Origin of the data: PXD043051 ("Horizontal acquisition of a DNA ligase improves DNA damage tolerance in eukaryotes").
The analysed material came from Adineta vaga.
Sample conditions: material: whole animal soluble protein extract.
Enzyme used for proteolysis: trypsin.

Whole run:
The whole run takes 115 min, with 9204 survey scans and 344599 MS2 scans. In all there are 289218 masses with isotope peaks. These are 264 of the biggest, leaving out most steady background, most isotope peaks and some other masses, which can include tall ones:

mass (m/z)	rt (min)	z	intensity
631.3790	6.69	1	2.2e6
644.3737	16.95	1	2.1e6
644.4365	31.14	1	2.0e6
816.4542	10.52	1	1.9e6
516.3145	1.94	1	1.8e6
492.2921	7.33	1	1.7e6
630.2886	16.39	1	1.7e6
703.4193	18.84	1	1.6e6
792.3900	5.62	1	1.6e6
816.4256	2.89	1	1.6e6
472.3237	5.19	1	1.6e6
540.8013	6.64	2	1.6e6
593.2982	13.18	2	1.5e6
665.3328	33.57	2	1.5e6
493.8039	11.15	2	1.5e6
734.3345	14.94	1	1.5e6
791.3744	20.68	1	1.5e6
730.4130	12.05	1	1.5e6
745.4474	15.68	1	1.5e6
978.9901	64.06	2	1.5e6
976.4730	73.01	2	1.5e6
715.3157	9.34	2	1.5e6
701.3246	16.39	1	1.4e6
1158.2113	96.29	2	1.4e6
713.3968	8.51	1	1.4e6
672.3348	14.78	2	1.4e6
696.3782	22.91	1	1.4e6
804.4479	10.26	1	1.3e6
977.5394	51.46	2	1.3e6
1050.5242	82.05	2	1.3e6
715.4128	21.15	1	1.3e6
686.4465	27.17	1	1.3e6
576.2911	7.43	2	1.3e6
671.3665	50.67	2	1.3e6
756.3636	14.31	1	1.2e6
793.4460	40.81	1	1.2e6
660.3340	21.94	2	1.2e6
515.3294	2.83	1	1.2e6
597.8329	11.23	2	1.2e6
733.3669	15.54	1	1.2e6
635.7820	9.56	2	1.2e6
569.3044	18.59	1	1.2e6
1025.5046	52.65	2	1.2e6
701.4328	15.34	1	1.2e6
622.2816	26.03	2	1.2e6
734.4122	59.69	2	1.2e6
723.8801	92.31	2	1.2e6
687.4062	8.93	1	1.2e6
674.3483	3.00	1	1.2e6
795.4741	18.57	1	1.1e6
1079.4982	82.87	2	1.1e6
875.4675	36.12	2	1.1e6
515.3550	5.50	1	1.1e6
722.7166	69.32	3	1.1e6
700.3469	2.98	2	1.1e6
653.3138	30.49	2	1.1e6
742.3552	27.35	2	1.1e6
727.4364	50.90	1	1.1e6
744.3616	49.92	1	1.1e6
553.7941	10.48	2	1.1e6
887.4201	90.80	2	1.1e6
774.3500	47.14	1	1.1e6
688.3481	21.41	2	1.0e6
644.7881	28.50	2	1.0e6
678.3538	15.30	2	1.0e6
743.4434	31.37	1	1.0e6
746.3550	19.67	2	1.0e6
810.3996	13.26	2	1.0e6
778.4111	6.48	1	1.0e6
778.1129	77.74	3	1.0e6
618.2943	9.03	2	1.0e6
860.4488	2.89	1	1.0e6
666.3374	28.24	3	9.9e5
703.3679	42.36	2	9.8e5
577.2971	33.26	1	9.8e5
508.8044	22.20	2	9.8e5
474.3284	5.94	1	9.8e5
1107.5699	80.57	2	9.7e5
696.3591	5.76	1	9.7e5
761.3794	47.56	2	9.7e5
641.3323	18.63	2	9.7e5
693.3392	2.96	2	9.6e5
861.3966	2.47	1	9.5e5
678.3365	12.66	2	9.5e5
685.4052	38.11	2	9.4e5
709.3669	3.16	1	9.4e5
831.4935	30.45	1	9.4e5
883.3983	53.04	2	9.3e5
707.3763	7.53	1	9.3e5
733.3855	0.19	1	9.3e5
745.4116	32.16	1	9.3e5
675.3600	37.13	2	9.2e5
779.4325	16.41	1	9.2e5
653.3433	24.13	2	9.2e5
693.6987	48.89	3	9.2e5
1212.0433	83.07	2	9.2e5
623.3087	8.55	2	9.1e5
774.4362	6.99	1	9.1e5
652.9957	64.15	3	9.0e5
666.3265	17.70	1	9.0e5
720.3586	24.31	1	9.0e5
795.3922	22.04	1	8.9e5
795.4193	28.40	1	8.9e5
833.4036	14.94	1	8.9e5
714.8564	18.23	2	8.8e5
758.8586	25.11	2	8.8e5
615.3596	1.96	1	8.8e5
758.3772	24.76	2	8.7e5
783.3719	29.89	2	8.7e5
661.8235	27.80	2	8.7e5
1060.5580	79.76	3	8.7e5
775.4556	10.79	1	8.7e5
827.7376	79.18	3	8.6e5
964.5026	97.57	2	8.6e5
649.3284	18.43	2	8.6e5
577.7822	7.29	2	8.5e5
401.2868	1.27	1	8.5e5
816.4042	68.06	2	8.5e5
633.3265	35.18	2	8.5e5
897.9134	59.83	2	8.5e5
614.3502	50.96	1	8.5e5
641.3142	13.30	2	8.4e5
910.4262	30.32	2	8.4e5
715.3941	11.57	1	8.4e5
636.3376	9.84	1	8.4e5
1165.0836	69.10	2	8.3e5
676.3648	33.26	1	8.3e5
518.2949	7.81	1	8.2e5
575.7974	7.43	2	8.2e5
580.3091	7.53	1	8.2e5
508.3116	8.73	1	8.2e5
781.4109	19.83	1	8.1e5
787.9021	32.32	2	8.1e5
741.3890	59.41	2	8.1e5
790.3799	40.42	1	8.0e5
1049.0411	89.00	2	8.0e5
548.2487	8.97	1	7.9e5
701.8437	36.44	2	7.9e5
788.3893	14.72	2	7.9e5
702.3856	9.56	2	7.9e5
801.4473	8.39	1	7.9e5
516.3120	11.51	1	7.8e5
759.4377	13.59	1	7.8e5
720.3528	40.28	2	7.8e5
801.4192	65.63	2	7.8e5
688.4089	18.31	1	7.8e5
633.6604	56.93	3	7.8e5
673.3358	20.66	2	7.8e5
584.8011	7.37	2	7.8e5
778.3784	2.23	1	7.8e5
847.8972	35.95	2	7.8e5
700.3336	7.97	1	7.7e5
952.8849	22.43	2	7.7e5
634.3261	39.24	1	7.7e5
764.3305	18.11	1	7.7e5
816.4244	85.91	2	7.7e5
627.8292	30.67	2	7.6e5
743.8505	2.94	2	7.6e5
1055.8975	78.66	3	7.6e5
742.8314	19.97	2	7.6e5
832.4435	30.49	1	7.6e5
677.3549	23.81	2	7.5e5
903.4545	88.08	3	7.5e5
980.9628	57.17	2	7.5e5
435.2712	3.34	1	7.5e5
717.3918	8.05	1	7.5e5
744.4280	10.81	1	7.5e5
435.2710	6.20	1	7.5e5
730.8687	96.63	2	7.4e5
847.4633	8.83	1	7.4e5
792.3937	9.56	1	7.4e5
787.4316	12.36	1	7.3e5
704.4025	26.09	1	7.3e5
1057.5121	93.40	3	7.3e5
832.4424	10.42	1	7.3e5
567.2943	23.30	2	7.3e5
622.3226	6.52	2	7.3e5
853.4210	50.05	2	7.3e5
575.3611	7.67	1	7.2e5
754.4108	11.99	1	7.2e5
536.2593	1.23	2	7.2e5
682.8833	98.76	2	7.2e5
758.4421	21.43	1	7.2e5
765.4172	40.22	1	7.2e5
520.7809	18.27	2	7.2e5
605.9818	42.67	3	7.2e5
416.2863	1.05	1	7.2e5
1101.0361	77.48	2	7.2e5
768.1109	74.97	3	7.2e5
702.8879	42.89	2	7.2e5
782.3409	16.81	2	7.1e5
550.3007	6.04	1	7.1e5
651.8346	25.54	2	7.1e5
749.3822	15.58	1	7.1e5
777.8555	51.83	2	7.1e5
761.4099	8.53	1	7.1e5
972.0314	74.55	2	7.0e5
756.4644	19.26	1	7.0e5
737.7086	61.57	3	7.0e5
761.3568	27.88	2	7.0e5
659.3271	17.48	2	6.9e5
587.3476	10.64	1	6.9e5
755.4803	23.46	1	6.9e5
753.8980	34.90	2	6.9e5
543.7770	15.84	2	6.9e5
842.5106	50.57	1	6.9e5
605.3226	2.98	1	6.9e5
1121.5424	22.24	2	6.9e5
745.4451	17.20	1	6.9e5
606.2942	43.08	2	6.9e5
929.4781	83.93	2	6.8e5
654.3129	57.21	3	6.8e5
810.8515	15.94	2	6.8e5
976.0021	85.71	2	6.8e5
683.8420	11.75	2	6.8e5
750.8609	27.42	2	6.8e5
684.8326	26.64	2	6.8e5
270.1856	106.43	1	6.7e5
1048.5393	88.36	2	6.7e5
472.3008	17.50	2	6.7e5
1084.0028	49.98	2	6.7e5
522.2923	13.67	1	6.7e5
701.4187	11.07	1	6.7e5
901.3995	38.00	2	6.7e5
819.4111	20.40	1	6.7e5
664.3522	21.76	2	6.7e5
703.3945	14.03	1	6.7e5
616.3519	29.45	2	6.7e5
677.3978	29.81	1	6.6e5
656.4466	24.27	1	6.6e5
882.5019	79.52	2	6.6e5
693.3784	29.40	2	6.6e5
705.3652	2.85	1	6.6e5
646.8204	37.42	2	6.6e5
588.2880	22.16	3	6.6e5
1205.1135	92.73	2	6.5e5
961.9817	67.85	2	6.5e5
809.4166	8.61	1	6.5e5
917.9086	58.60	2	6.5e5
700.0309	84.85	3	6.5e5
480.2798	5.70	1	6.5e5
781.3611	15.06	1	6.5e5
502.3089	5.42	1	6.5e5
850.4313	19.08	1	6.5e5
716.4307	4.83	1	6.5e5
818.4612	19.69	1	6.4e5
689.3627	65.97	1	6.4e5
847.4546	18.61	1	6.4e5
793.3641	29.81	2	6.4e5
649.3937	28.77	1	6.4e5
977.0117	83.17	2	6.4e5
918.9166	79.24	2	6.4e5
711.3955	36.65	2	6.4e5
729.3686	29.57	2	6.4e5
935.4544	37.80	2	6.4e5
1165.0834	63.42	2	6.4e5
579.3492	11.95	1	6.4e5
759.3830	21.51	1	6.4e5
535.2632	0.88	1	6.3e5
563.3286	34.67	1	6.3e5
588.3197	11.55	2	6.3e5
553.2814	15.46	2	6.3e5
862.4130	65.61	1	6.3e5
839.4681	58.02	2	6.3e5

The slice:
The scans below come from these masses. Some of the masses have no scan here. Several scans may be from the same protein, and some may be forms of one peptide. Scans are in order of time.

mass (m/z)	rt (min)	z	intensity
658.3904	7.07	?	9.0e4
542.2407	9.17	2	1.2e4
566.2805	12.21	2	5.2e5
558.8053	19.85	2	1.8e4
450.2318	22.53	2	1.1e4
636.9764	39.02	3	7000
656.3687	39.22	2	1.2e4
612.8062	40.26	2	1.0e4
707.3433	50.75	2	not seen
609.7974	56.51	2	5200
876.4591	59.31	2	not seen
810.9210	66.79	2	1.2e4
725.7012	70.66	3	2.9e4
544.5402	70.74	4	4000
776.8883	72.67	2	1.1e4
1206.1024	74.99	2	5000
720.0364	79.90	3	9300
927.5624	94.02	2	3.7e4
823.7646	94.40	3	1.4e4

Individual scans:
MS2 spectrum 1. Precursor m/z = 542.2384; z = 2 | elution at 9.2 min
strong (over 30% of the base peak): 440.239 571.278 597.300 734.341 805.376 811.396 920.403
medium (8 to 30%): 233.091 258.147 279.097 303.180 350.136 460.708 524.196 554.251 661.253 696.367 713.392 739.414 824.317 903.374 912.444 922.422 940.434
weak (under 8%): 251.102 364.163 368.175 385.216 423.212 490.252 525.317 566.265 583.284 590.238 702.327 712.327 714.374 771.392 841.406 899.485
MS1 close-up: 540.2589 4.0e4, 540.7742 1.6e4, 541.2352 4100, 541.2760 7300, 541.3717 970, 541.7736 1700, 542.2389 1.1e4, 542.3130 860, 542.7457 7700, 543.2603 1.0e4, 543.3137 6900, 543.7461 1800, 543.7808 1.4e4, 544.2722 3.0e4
Peak annotations: 303.180 [y(2) +QR] | 440.239 [y(3) +H] | 571.278 [y(4) +M] | 734.341 [y(5) +Y] | 805.376 [y(6) +A] | 920.403 [y(7) +D] | 460.708 [y(7)++] | 279.097 [b(2) +YD] | 350.136 [b(3) +A] | 423.212 [y(3)-NH3] | 554.251 [y(4)-NH3] | 903.374 [y(7)-NH3] | 251.102 [a(2)]
Interpretation: YDAYMHQR (secure, 99%)
From: Dynein regulatory complex subunit 7 (EDS130_LOCUS29377, A0A814LDW5, Adineta ricciae)

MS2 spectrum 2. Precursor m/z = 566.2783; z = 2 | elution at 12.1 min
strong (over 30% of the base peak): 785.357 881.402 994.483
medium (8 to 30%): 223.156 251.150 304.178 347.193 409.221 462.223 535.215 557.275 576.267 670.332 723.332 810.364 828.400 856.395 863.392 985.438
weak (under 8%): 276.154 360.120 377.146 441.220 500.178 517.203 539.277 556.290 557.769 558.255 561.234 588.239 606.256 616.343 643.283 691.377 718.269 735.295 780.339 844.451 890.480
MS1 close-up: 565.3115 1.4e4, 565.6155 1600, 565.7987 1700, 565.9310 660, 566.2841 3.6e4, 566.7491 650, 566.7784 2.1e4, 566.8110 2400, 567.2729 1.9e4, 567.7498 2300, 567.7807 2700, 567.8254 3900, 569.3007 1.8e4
Peak annotations: 276.154 [y(2) +EK] | 347.193 [y(3) +A] | 462.223 [y(4) +D] | 576.267 [y(5) +N] | 723.332 [y(6) +F] | 810.364 [y(7) +S] | 881.402 [y(8) +A] | 994.483 [y(9) +I] | 251.150 [b(2) +HI] | 409.221 [b(4) +AS] | 556.290 [b(5) +F] | 670.332 [b(6) +N] | 785.357 [b(7) +D] | 856.395 [b(8) +A] | 985.438 [b(9) +E] | 558.255 [y(5)-H2O] | 863.392 [y(8)-H2O] | 304.178 [b(3)-H2O] | 223.156 [a(2)] | 828.400 [a(8)] | 557.275 [parent-H2O++] | 557.769 [parent-NH3++] | 377.146 [int. FND]
Interpretation: HIASFNDAEK (favoured, 75%) / none of these (outside chance, 25%)

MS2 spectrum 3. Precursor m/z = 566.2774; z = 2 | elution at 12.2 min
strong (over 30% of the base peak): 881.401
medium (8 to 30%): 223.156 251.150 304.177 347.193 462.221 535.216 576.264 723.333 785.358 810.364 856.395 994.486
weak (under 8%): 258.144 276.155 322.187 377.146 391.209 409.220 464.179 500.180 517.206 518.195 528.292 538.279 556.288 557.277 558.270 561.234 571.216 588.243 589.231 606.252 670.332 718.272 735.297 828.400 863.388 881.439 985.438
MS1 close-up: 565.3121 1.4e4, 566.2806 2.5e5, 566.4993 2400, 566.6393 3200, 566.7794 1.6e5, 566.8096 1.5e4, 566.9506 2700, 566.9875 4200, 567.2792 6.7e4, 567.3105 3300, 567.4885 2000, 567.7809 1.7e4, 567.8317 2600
Peak annotations: 276.155 [y(2) +EK] | 347.193 [y(3) +A] | 462.221 [y(4) +D] | 576.264 [y(5) +N] | 723.333 [y(6) +F] | 810.364 [y(7) +S] | 881.401 [y(8) +A] | 994.486 [y(9) +I] | 251.150 [b(2) +HI] | 322.187 [b(3) +A] | 409.220 [b(4) +S] | 556.288 [b(5) +F] | 670.332 [b(6) +N] | 785.358 [b(7) +D] | 856.395 [b(8) +A] | 985.438 [b(9) +E] | 258.144 [y(2)-H2O] | 863.388 [y(8)-H2O] | 304.177 [b(3)-H2O] | 391.209 [b(4)-H2O] | 538.279 [b(5)-H2O] | 223.156 [a(2)] | 528.292 [a(5)] | 828.400 [a(8)] | 377.146 [int. FND] | 464.179 [int. SFND]
Interpretation: HIASFNDAEK (favoured, 75%) / none of these (outside chance, 25%)

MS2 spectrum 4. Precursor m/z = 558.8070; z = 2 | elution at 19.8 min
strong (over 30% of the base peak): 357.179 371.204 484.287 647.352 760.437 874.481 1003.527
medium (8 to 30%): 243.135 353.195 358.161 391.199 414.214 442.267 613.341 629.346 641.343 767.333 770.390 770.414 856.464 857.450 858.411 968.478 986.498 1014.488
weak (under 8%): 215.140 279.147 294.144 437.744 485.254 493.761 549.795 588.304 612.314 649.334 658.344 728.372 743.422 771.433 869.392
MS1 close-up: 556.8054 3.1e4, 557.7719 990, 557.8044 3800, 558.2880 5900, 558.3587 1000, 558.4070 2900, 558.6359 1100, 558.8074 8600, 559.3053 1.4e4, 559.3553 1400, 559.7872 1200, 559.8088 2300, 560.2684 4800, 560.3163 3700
Peak annotations: 371.204 [y(3) +HSK] | 484.287 [y(4) +I] | 647.352 [y(5) +Y] | 760.437 [y(6) +I] | 874.481 [y(7) +N] | 437.744 [y(7)++] | 1003.527 [y(8) +E] | 243.135 [b(2) +IE] | 357.179 [b(3) +N] | 353.195 [y(3)-H2O] | 629.346 [y(5)-H2O] | 856.464 [y(7)-H2O] | 857.450 [y(7)-NH3] | 986.498 [y(8)-NH3] | 215.140 [a(2)] | 391.199 [int. NIY] | 414.214 [int. YIH]
Interpretation: IENIYIHSK (secure, 99%)
From: a variant or close relative of Long-chain-fatty-acid--CoA ligase (XAT740_LOCUS40093, A0A815TX94, Adineta ricciae)

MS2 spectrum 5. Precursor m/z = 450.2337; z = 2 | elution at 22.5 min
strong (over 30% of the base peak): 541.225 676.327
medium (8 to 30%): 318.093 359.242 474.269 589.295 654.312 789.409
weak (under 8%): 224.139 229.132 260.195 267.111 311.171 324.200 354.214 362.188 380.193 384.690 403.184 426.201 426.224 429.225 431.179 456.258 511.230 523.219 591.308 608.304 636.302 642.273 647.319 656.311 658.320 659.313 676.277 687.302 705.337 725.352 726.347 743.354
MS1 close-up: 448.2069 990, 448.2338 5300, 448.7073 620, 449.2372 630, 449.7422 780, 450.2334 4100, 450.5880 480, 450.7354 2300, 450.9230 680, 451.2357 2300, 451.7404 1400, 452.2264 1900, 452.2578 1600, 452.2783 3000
Peak annotations: none made
Interpretation: unidentified

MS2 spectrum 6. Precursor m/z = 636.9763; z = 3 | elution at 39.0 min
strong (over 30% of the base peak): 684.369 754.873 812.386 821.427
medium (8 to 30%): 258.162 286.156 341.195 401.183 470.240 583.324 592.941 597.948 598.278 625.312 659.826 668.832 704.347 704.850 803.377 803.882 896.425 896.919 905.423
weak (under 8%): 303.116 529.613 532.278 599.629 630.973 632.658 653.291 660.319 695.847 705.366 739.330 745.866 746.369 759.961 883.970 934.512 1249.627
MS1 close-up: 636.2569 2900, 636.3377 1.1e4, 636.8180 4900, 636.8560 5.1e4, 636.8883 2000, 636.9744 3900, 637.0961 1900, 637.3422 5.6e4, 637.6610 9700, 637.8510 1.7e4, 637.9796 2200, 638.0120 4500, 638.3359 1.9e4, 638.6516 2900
Peak annotations: 341.195 [y(3) +GHK] | 470.240 [y(4) +E] | 583.324 [y(5) +L] | 684.369 [y(6) +T] | 821.427 [y(7) +H] | 934.512 [y(8) +L] | 532.278 [y(9)++ +E] | 1249.627 [y(11) +GE] | 625.312 [y(11)++] | 668.832 [y(12)++ +S] | 704.347 [y(13)++ +A] | 754.873 [y(14)++ +T] | 812.386 [y(15)++ +D] | 905.423 [y(16)++ +W] | 286.156 [b(2) +VW] | 401.183 [b(3) +D] | 659.826 [y(12)-H2O++] | 660.319 [y(12)-NH3++] | 745.866 [y(14)-H2O++] | 746.369 [y(14)-NH3++] | 803.377 [y(15)-H2O++] | 803.882 [y(15)-NH3++] | 896.425 [y(16)-H2O++] | 896.919 [y(16)-NH3++] | 258.162 [a(2)] | 630.973 [parent-H2O+++] | 704.850 [y(13)++ iso1]
Interpretation: VWDTASGEELHTLEGHK (secure, 99%)
From: Dynein assembly factor with WD repeat domains 1 (EDS130_LOCUS27551, A0A814ZB79, Adineta ricciae)

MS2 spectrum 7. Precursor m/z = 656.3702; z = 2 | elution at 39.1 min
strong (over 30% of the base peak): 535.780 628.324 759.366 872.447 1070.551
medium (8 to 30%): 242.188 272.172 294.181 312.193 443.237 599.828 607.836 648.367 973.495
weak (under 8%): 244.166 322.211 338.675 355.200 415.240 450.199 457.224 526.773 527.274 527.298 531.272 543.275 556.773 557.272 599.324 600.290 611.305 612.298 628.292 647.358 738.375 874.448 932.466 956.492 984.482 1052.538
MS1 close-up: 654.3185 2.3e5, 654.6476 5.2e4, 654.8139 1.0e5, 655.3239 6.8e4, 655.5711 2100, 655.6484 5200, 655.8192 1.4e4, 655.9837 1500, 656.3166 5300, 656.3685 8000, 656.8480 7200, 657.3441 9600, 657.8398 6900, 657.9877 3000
Peak annotations: 272.172 [y(2) +PR] | 531.272 [y(4) +C[+57.0215]V] | 628.324 [y(5) +P] | 759.366 [y(6) +M] | 872.447 [y(7) +L] | 973.495 [y(8) +T] | 1070.551 [y(9) +P] | 535.780 [y(9)++] | 599.828 [y(10)++ +K] | 242.188 [b(2) +LK] | 611.305 [y(5)-NH3] | 1052.538 [y(9)-H2O] | 526.773 [y(9)-H2O++] | 322.211 [b(3)-NH3] | 647.358 [parent-H2O++] | 294.181 [int. PTL-H2O] | 312.193 [int. PTL] | 443.237 [int. PTLM] | 527.274 [y(9)-H2O++ iso1]
Interpretation: LKPTLMPC[+57.0215]VPR (secure, 99%)
From: Long-chain-fatty-acid--CoA ligase (XAT740_LOCUS40093, A0A815TX94, Adineta ricciae)

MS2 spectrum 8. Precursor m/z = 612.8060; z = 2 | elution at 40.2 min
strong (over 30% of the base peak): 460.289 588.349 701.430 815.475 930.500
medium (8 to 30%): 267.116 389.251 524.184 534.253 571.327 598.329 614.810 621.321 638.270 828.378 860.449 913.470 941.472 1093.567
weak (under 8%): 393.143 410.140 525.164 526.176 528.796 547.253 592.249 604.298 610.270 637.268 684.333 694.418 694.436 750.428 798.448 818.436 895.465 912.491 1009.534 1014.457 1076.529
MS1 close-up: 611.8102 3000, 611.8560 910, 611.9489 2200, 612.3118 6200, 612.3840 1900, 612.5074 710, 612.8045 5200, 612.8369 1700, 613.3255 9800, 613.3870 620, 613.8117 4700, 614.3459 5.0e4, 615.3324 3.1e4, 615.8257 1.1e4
Peak annotations: 389.251 [y(3) +TIR] | 460.289 [y(4) +A] | 588.349 [y(5) +Q] | 701.430 [y(6) +I] | 815.475 [y(7) +N] | 930.500 [y(8) +D] | 1093.567 [y(9) +Y] | 410.140 [b(3) +MYD] | 524.184 [b(4) +N] | 637.268 [b(5) +I] | 571.327 [y(5)-NH3] | 798.448 [y(7)-NH3] | 912.491 [y(8)-H2O] | 913.470 [y(8)-NH3] | 1076.529 [y(9)-NH3] | 267.116 [a(2)] | 604.298 [parent-NH3++] | 393.143 [int. YDN]
Interpretation: MYDNIQATIR (secure, 99%)
From: Long-chain-fatty-acid--CoA ligase (XAT740_LOCUS40093, A0A815TX94, Adineta ricciae)

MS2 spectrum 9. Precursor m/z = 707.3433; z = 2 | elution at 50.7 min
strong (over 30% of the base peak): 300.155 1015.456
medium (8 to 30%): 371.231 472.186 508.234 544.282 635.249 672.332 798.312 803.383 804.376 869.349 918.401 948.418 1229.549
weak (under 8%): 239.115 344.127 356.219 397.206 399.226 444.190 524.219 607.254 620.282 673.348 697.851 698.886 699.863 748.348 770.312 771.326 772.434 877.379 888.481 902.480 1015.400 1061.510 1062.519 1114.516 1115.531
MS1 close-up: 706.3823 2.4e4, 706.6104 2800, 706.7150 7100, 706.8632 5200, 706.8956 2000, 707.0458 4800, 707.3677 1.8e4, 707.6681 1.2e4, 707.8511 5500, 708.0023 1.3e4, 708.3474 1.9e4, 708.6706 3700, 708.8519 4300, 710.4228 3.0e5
Peak annotations: 544.282 [y(4)] | 672.332 [y(5) +Q] | 803.383 [y(6) +M] | 918.401 [y(7) +D] | 1015.456 [y(8) +P] | 508.234 [y(8)++] | 1114.516 [y(9) +V] | 1229.549 [y(10) +D] | 300.155 [b(3) +LAD] | 399.226 [b(4) +V] | 371.231 [a(4)] | 344.127 [int. PDM] | 472.186 [int. PDMQ] | 635.249 [int. PDMQY]
Interpretation: LADVPDMQYFSK (secure, 99%)
From: Long-chain-fatty-acid--CoA ligase (XAT740_LOCUS40093, A0A815TX94, Adineta ricciae)

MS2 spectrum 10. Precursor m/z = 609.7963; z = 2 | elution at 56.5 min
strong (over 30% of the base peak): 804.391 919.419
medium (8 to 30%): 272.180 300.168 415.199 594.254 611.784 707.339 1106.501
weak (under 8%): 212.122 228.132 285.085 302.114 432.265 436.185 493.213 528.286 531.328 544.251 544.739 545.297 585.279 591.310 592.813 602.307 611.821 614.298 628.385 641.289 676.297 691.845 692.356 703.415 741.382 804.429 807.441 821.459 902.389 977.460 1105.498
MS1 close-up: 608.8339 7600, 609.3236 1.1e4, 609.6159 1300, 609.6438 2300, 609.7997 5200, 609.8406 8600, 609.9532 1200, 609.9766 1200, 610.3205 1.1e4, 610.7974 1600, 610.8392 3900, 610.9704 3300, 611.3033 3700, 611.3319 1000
Peak annotations: 436.185 [y(3) +EC[+57.0215]K] | 493.213 [y(4) +G] | 594.254 [y(5) +T] | 707.339 [y(6) +L] | 804.391 [y(7) +P] | 919.419 [y(8) +D] | 1105.498 [y(9) +W] | 300.168 [b(2) +IW] | 415.199 [b(3) +D] | 902.389 [y(8)-NH3] | 544.251 [y(9)-H2O++] | 544.739 [y(9)-NH3++] | 272.180 [a(2)] | 302.114 [int. WD] | 1106.501 [y(9) iso1]
Interpretation: IWDPLTGEC[+57.0215]K (secure, 99%)
From: Dynein assembly factor with WD repeat domains 1 (EDS130_LOCUS27551, A0A814ZB79, Adineta ricciae)

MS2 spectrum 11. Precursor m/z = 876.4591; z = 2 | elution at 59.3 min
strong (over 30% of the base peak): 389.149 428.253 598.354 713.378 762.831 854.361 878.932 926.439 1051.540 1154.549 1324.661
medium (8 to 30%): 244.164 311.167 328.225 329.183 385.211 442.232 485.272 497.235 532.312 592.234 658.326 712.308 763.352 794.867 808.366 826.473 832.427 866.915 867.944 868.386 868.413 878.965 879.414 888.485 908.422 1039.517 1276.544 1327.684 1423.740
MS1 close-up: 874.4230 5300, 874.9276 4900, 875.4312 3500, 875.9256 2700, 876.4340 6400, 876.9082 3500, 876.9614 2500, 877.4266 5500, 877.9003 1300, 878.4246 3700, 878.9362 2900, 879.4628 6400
Peak annotations: 926.439 [y(7)] | 1039.517 [y(8) +I] | 1154.549 [y(9) +D] | 1324.661 [y(11) +GI] | 1423.740 [y(12) +V] | 329.183 [b(3) +AKE] | 428.253 [b(4) +V] | 485.272 [b(5) +G] | 598.354 [b(6) +I] | 713.378 [b(7) +D] | 826.473 [b(8) +I] | 908.422 [y(7)-H2O] | 832.427 [y(14)-NH3++] | 311.167 [b(3)-H2O] | 867.944 [parent-NH3++] | 385.211 [int. VGID]
Interpretation: AKEVGIDIMTYDQLR (probable, 90%)
From: Long-chain-fatty-acid--CoA ligase (XAT740_LOCUS40093, A0A815TX94, Adineta ricciae)

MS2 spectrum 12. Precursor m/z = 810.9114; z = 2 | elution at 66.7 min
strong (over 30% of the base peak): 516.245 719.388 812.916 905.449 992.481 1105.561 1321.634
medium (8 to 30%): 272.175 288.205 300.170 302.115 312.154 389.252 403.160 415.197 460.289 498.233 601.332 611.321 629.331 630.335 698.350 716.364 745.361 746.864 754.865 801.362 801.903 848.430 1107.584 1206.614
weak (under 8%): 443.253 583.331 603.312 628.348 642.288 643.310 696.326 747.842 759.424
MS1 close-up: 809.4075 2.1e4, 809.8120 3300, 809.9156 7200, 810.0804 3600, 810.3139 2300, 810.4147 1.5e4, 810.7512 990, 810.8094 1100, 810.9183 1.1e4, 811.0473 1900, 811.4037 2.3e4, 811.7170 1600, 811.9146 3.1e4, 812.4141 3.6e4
Peak annotations: 288.205 [y(2) +LR] | 389.252 [y(3) +T] | 460.289 [y(4) +A] | 719.388 [y(6) +C[+57.0215]V] | 848.430 [y(7) +E] | 905.449 [y(8) +G] | 992.481 [y(9) +S] | 1105.561 [y(10) +L] | 1206.614 [y(11) +T] | 1321.634 [y(12) +D] | 300.170 [b(2) +LW] | 415.197 [b(3) +D] | 516.245 [b(4) +T] | 629.331 [b(5) +L] | 716.364 [b(6) +S] | 745.361 [y(13)-H2O++] | 498.233 [b(4)-H2O] | 611.321 [b(5)-H2O] | 698.350 [b(6)-H2O] | 272.175 [a(2)] | 601.332 [a(5)] | 801.903 [parent-H2O++] | 302.115 [int. WD] | 403.160 [int. WDT]
Interpretation: LWDTLSGEC[+57.0215]VATLR (secure, 99%)
From: Dynein assembly factor with WD repeat domains 1 (EDS130_LOCUS27551, A0A814ZB79, Adineta ricciae)

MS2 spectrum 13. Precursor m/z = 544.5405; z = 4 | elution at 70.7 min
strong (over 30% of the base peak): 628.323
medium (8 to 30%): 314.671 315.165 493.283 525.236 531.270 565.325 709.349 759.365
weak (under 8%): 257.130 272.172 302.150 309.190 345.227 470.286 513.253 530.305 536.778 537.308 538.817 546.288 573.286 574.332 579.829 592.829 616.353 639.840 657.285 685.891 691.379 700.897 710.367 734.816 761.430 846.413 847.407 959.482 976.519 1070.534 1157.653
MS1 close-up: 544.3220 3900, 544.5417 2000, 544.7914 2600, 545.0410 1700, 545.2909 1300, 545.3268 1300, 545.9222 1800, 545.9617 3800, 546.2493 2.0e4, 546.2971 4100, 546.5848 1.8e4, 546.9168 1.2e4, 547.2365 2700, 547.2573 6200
Against scan 7, the neutral mass is about 863.41 Da heavier. The peaks in common include scan 7's y(2), y(4), y(5) and y(6).
Peak annotations: 272.172 [y(2) +PR] | 531.270 [y(4) +C[+57.0215]V] | 628.323 [y(5) +P] | 759.365 [y(6) +M] | 709.349 [b(7)-H2O] | 846.413 [b(8)-H2O] | 592.829 [b(11)-H2O++]
Interpretation: QLADDLAHLKPTLMPC[+57.0215]VPR (probable, 90%)
From: a variant or close relative of Long-chain-fatty-acid--CoA ligase (XAT740_LOCUS40093, A0A815TX94, Adineta ricciae)

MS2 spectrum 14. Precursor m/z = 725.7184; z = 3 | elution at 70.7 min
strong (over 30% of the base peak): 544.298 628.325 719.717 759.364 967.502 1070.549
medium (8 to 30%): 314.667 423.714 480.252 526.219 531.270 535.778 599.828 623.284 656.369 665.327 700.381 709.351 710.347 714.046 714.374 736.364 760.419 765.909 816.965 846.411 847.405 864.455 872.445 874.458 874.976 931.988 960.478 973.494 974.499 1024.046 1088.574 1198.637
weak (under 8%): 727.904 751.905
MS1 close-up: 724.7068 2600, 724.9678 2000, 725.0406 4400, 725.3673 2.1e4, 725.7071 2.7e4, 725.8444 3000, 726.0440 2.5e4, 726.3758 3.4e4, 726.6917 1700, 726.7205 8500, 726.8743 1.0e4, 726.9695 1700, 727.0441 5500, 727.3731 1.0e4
The same neutral mass as scan 13, in a different charge state and at about the same time. Shared peaks include that scan's y(4), y(5) and y(6).
Peak annotations: 531.270 [y(4)] | 628.325 [y(5) +P] | 314.667 [y(5)++] | 759.364 [y(6) +M] | 872.445 [y(7) +L] | 973.494 [y(8) +T] | 1070.549 [y(9) +P] | 535.778 [y(9)++] | 1198.637 [y(10) +K] | 599.828 [y(10)++] | 656.369 [y(11)++ +L] | 760.419 [y(13)++ +AH] | 816.965 [y(14)++ +L] | 874.458 [y(15)++ +D] | 931.988 [y(16)++ +D] | 967.502 [y(17)++ +A] | 1024.046 [y(18)++ +L] | 751.905 [y(13)-NH3++] | 526.219 [b(5)-NH3] | 709.351 [b(7)-H2O] | 846.411 [b(8)-H2O] | 847.405 [b(8)-NH3] | 423.714 [b(8)-H2O++] | 960.478 [b(9)-NH3] | 480.252 [b(9)-H2O++] | 1088.574 [b(10)-NH3] | 544.298 [b(10)-H2O++] | 700.381 [b(13)-NH3++] | 765.909 [b(14)-NH3++] | 719.717 [parent-H2O+++] | 974.499 [y(8) iso1]
Interpretation: QLADDLAHLKPTLMPC[+57.0215]VPR (secure, 99%)
From: a variant or close relative of Long-chain-fatty-acid--CoA ligase (XAT740_LOCUS40093, A0A815TX94, Adineta ricciae)

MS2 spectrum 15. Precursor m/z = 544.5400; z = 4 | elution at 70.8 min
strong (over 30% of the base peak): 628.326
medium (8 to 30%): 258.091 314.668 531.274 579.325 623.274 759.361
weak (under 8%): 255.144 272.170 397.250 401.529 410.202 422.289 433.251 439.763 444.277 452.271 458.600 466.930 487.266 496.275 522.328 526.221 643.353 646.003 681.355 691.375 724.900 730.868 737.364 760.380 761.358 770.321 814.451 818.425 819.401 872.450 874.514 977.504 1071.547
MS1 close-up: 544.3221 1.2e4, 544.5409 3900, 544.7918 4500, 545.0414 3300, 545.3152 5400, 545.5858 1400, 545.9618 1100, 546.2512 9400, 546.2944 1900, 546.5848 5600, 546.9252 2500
The same precursor as scan 13 and at about the same time. Recurring here: scan 13's y(2), y(4), y(5) and y(6).
Peak annotations: 272.170 [y(2) +PR] | 531.274 [y(4) +C[+57.0215]V] | 628.326 [y(5) +P] | 314.668 [y(5)++] | 759.361 [y(6) +M] | 872.450 [y(7) +L] | 724.900 [y(12)++] | 977.504 [b(9)] | 255.144 [y(2)-NH3] | 410.202 [b(4)-H2O] | 526.221 [b(5)-NH3] | 643.353 [b(12)-H2O++] | 258.091 [int. PC[+57.0215]]
Interpretation: QLADDLAHLKPTLMPC[+57.0215]VPR (probable, 90%)
From: a variant or close relative of Long-chain-fatty-acid--CoA ligase (XAT740_LOCUS40093, A0A815TX94, Adineta ricciae)

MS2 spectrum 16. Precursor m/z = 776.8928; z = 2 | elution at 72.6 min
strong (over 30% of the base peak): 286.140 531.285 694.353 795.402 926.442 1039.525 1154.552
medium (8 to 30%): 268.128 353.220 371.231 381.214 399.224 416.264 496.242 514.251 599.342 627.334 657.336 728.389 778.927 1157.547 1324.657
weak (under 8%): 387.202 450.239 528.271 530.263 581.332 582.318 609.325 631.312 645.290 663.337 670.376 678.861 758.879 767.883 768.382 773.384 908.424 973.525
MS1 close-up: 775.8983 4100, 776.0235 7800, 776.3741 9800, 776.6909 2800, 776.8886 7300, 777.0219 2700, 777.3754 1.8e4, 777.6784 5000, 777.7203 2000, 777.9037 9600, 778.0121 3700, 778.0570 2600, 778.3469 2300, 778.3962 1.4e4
Relative to scan 11, this peptide measures about 199.13 Da lighter. Recurring here: that scan's y(7), y(8), y(9) and y(11). Shifted by that mass: that scan's b(5) to 286.140 (b(3) here), b(6) to 399.224 (b(4) here), b(7) to 514.251 (b(5) here), b(8) to 627.334 (b(6) here).
Peak annotations: 416.264 [y(3) +QLR] | 531.285 [y(4) +D] | 694.353 [y(5) +Y] | 795.402 [y(6) +T] | 926.442 [y(7) +M] | 1039.525 [y(8) +I] | 1154.552 [y(9) +D] | 1324.657 [y(11) +GI] | 286.140 [b(3) +EVG] | 399.224 [b(4) +I] | 514.251 [b(5) +D] | 627.334 [b(6) +I] | 908.424 [y(7)-H2O] | 268.128 [b(3)-H2O] | 381.214 [b(4)-H2O] | 496.242 [b(5)-H2O] | 609.325 [b(6)-H2O] | 371.231 [a(4)] | 599.342 [a(6)] | 767.883 [parent-H2O++] | 768.382 [parent-NH3++]
Interpretation: EVGIDIMTYDQLR (secure, 99%)
From: Long-chain-fatty-acid--CoA ligase (XAT740_LOCUS40093, A0A815TX94, Adineta ricciae)

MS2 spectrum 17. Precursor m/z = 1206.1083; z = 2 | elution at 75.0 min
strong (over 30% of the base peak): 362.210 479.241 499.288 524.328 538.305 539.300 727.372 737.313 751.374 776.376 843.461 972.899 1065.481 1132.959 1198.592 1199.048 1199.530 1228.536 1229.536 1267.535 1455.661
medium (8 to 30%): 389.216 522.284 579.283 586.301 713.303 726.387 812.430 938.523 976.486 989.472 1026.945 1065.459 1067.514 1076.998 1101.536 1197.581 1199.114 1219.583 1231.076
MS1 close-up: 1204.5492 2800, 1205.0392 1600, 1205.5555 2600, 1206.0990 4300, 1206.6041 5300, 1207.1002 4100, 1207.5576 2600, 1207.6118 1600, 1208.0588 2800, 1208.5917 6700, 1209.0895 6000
Peak annotations: none made
Interpretation: no confident match

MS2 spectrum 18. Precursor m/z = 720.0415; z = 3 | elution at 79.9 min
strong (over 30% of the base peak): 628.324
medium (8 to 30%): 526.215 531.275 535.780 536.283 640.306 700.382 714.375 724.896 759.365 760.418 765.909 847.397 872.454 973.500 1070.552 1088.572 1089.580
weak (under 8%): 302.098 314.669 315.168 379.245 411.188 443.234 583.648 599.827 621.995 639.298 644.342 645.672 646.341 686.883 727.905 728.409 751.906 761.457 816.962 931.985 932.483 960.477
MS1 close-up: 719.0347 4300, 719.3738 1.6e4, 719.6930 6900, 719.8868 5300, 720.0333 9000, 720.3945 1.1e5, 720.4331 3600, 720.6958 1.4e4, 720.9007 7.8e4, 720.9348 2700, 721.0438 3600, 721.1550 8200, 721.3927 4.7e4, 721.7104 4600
Compared with scan 15, this peptide measures about 17.03 Da lighter. Recurring here: scan 15's y(4), y(5), y(5)++, y(6), y(7) and y(12)++. Moved by the same mass: that scan's b(9) to 960.477.
Peak annotations: 531.275 [y(4)] | 628.324 [y(5) +P] | 314.669 [y(5)++] | 759.365 [y(6) +M] | 872.454 [y(7) +L] | 973.500 [y(8) +T] | 1070.552 [y(9) +P] | 535.780 [y(9)++] | 599.827 [y(10)++ +K] | 724.896 [y(12)++ +HL] | 760.418 [y(13)++ +A] | 816.962 [y(14)++ +L] | 931.985 [y(16)++ +DD] | 411.188 [b(4)] | 526.215 [b(5) +D] | 639.298 [b(6) +L] | 847.397 [b(8) +AH] | 960.477 [b(9) +L] | 1088.572 [b(10) +K] | 700.382 [b(13)++ +PTL] | 765.909 [b(14)++ +M] | 751.906 [y(13)-NH3++] | 536.283 [b(10)-NH3++] | 932.483 [a(9)] | 714.375 [parent-NH3+++] | 302.098 [int. ADD] | 379.245 [int. HLK] | 443.234 [int. PTLM] | 1089.580 [b(10) iso1]
Interpretation: [-17.0265]-QLADDLAHLKPTLMPC[+57.0215]VPR (secure, 99%)
From: a variant or close relative of Long-chain-fatty-acid--CoA ligase (XAT740_LOCUS40093, A0A815TX94, Adineta ricciae)

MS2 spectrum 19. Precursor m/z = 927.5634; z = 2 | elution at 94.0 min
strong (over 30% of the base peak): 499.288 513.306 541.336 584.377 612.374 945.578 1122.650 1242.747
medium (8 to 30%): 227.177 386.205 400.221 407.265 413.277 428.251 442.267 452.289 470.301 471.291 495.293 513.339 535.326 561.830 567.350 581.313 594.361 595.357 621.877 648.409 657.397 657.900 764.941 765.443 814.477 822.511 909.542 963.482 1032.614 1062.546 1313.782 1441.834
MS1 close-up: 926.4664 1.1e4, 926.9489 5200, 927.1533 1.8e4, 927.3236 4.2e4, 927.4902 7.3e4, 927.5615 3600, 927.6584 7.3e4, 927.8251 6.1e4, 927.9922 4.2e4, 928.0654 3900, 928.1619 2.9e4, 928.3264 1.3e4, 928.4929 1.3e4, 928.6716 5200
Peak annotations: 407.265 [y(3) +FLK] | 535.326 [y(4) +Q] | 648.409 [y(5) +L] | 945.578 [y(8) +P[+15.9949]AI] | 1032.614 [y(9) +S] | 1242.747 [y(11) +PL] | 621.877 [y(11)++] | 1313.782 [y(12) +A] | 657.397 [y(12)++] | 1441.834 [y(14) +GA] | 764.941 [y(15)++ +S] | 814.477 [y(16)++ +V] | 227.177 [b(2) +LI] | 413.277 [b(4) +VS] | 470.301 [b(5) +G] | 541.336 [b(6) +A] | 612.374 [b(7) +A] | 822.511 [b(9) +PL] | 909.542 [b(10) +S] | 452.289 [b(5)-H2O] | 594.361 [b(7)-H2O] | 513.339 [a(6)] | 584.377 [a(7)] | 657.900 [y(12)++ iso1] | 765.443 [y(15)++ iso1]
Interpretation: LIVSGAAPLSP[+15.9949]AILQFLK (favoured, 70%) / none of these (outside chance, 30%)
From: a variant or close relative of Long-chain-fatty-acid--CoA ligase (XAT740_LOCUS40093, A0A815TX94, Adineta ricciae), if the peptide is right

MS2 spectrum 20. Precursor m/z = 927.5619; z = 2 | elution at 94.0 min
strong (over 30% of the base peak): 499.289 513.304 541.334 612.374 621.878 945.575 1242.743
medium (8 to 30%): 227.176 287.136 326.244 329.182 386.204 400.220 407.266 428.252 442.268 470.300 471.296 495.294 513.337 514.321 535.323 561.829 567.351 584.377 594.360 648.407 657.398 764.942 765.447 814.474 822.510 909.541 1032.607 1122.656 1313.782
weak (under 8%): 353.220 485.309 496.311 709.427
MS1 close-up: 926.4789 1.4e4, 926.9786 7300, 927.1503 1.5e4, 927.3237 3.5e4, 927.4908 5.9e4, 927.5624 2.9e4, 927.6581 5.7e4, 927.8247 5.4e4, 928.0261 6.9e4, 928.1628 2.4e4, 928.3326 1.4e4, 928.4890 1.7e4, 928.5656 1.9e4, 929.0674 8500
Peak annotations: 407.266 [y(3) +FLK] | 535.323 [y(4) +Q] | 648.407 [y(5) +L] | 945.575 [y(8) +P[+15.9949]AI] | 1032.607 [y(9) +S] | 1242.743 [y(11) +PL] | 621.878 [y(11)++] | 1313.782 [y(12) +A] | 657.398 [y(12)++] | 764.942 [y(15)++ +SGA] | 814.474 [y(16)++ +V] | 227.176 [b(2) +LI] | 326.244 [b(3) +V] | 470.300 [b(5) +SG] | 541.334 [b(6) +A] | 612.374 [b(7) +A] | 709.427 [b(8) +P] | 822.510 [b(9) +L] | 909.541 [b(10) +S] | 594.360 [b(7)-H2O] | 513.337 [a(6)] | 584.377 [a(7)] | 287.136 [int. SGAA] | 353.220 [int. AAPL] | 765.447 [y(15)++ iso1]
Interpretation: LIVSGAAPLSP[+15.9949]AILQFLK (favoured, 70%) / none of these (outside chance, 30%)
From: a variant or close relative of Long-chain-fatty-acid--CoA ligase (XAT740_LOCUS40093, A0A815TX94, Adineta ricciae), if the peptide is right

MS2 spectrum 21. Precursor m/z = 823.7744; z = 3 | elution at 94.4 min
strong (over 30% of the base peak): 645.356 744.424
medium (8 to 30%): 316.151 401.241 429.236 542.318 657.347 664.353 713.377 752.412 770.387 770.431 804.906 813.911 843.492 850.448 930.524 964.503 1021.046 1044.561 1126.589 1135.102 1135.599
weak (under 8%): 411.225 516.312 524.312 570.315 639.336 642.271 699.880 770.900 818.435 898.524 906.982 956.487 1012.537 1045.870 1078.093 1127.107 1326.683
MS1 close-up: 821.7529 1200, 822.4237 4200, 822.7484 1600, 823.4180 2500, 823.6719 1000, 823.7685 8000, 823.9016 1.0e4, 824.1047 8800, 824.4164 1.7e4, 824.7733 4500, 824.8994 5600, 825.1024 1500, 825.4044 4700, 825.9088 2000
Peak annotations: 850.448 [y(15)++] | 964.503 [y(17)++ +DL] | 1021.046 [y(18)++ +L] | 1135.102 [y(20)++ +DL] | 316.151 [b(3) +SID] | 429.236 [b(4) +L] | 542.318 [b(5) +L] | 657.347 [b(6) +D] | 770.431 [b(7) +L] | 898.524 [b(8) +K] | 1326.683 [b(12)] | 1012.537 [y(18)-NH3++] | 1126.589 [y(20)-NH3++] | 411.225 [b(4)-H2O] | 524.312 [b(5)-H2O] | 639.336 [b(6)-H2O] | 752.412 [b(7)-H2O] | 401.241 [a(4)] | 1135.599 [y(20)++ iso1]
Interpretation: SIDLLDLKPDTDINSIVEEIVK (probable, 90%)
From: a variant or close relative of Dynein assembly factor with WD repeat domains 1 (EDS130_LOCUS27551, A0A814ZB79, Adineta ricciae)

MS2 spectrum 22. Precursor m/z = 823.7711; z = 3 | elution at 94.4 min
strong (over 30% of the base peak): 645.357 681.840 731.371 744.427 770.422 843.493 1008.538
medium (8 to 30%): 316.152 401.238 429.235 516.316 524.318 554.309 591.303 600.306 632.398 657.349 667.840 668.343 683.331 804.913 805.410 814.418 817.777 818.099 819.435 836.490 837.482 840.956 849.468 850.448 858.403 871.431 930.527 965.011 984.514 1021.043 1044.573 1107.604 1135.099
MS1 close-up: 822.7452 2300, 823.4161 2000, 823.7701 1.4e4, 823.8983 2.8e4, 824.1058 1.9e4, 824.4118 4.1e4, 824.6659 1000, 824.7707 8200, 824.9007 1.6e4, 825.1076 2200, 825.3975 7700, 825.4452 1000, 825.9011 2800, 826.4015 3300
Same precursor as scan 21 and at about the same time. Recurring here: that scan's b(3), b(4), b(6), b(7), y(15)++, y(18)++ and y(20)++.
Peak annotations: 850.448 [y(15)++] | 1021.043 [y(18)++ +LDL] | 1135.099 [y(20)++ +DL] | 316.152 [b(3) +SID] | 429.235 [b(4) +L] | 657.349 [b(6) +LD] | 770.422 [b(7) +L] | 524.318 [b(5)-H2O] | 401.238 [a(4)] | 817.777 [parent-H2O+++] | 818.099 [parent-NH3+++]
Interpretation: SIDLLDLKPDTDINSIVEEIVK (uncertain, 60%) / none of these (uncertain, 40%)
From: a variant or close relative of Dynein assembly factor with WD repeat domains 1 (EDS130_LOCUS27551, A0A814ZB79, Adineta ricciae), if the peptide is right

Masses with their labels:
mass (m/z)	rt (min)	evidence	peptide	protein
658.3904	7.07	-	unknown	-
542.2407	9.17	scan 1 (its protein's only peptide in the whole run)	YDAYMHQR	Dynein regulatory complex subunit 7 (A0A814LDW5) (rests on one peptide)
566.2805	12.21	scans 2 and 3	HIASFNDAEK (uncertain)	-
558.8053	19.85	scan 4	IENIYIHSK	a variant or close relative of Long-chain-fatty-acid--CoA ligase (A0A815TX94)
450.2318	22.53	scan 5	unknown	-
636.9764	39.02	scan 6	VWDTASGEELHTLEGHK	Dynein assembly factor with WD repeat domains 1 (A0A814ZB79)
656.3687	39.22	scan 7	LKPTLMPC[+57.0215]VPR	Long-chain-fatty-acid--CoA ligase (A0A815TX94)
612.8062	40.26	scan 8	MYDNIQATIR	Long-chain-fatty-acid--CoA ligase (A0A815TX94)
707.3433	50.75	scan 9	LADVPDMQYFSK	Long-chain-fatty-acid--CoA ligase (A0A815TX94)
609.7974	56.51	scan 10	IWDPLTGEC[+57.0215]K	Dynein assembly factor with WD repeat domains 1 (A0A814ZB79)
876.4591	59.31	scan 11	AKEVGIDIMTYDQLR	Long-chain-fatty-acid--CoA ligase (A0A815TX94)
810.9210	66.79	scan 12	LWDTLSGEC[+57.0215]VATLR	Dynein assembly factor with WD repeat domains 1 (A0A814ZB79)
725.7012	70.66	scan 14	QLADDLAHLKPTLMPC[+57.0215]VPR	a variant or close relative of Long-chain-fatty-acid--CoA ligase (A0A815TX94)
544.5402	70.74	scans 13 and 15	QLADDLAHLKPTLMPC[+57.0215]VPR	a variant or close relative of Long-chain-fatty-acid--CoA ligase (A0A815TX94)
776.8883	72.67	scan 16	EVGIDIMTYDQLR	Long-chain-fatty-acid--CoA ligase (A0A815TX94)
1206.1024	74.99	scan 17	unknown	-
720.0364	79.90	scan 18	[-17.0265]-QLADDLAHLKPTLMPC[+57.0215]VPR	a variant or close relative of Long-chain-fatty-acid--CoA ligase (A0A815TX94)
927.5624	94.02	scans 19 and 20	LIVSGAAPLSP[+15.9949]AILQFLK (uncertain)	a variant or close relative of Long-chain-fatty-acid--CoA ligase (A0A815TX94), if the peptide is right
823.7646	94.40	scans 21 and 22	SIDLLDLKPDTDINSIVEEIVK	a variant or close relative of Dynein assembly factor with WD repeat domains 1 (A0A814ZB79)

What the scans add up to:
- Scans 4, 7, 8, 9, 11, 13, 14, 15, 16 and 18: 7 peptides of Long-chain-fatty-acid--CoA ligase (XAT740_LOCUS40093, A0A815TX94, Adineta ricciae) or of its close relatives. Scans 19 and 20 may belong here too.
- Scans 6, 10, 12 and 21: 4 peptides of Dynein assembly factor with WD repeat domains 1 (EDS130_LOCUS27551, A0A814ZB79, Adineta ricciae) or of its close relatives. Scan 22 may belong here too.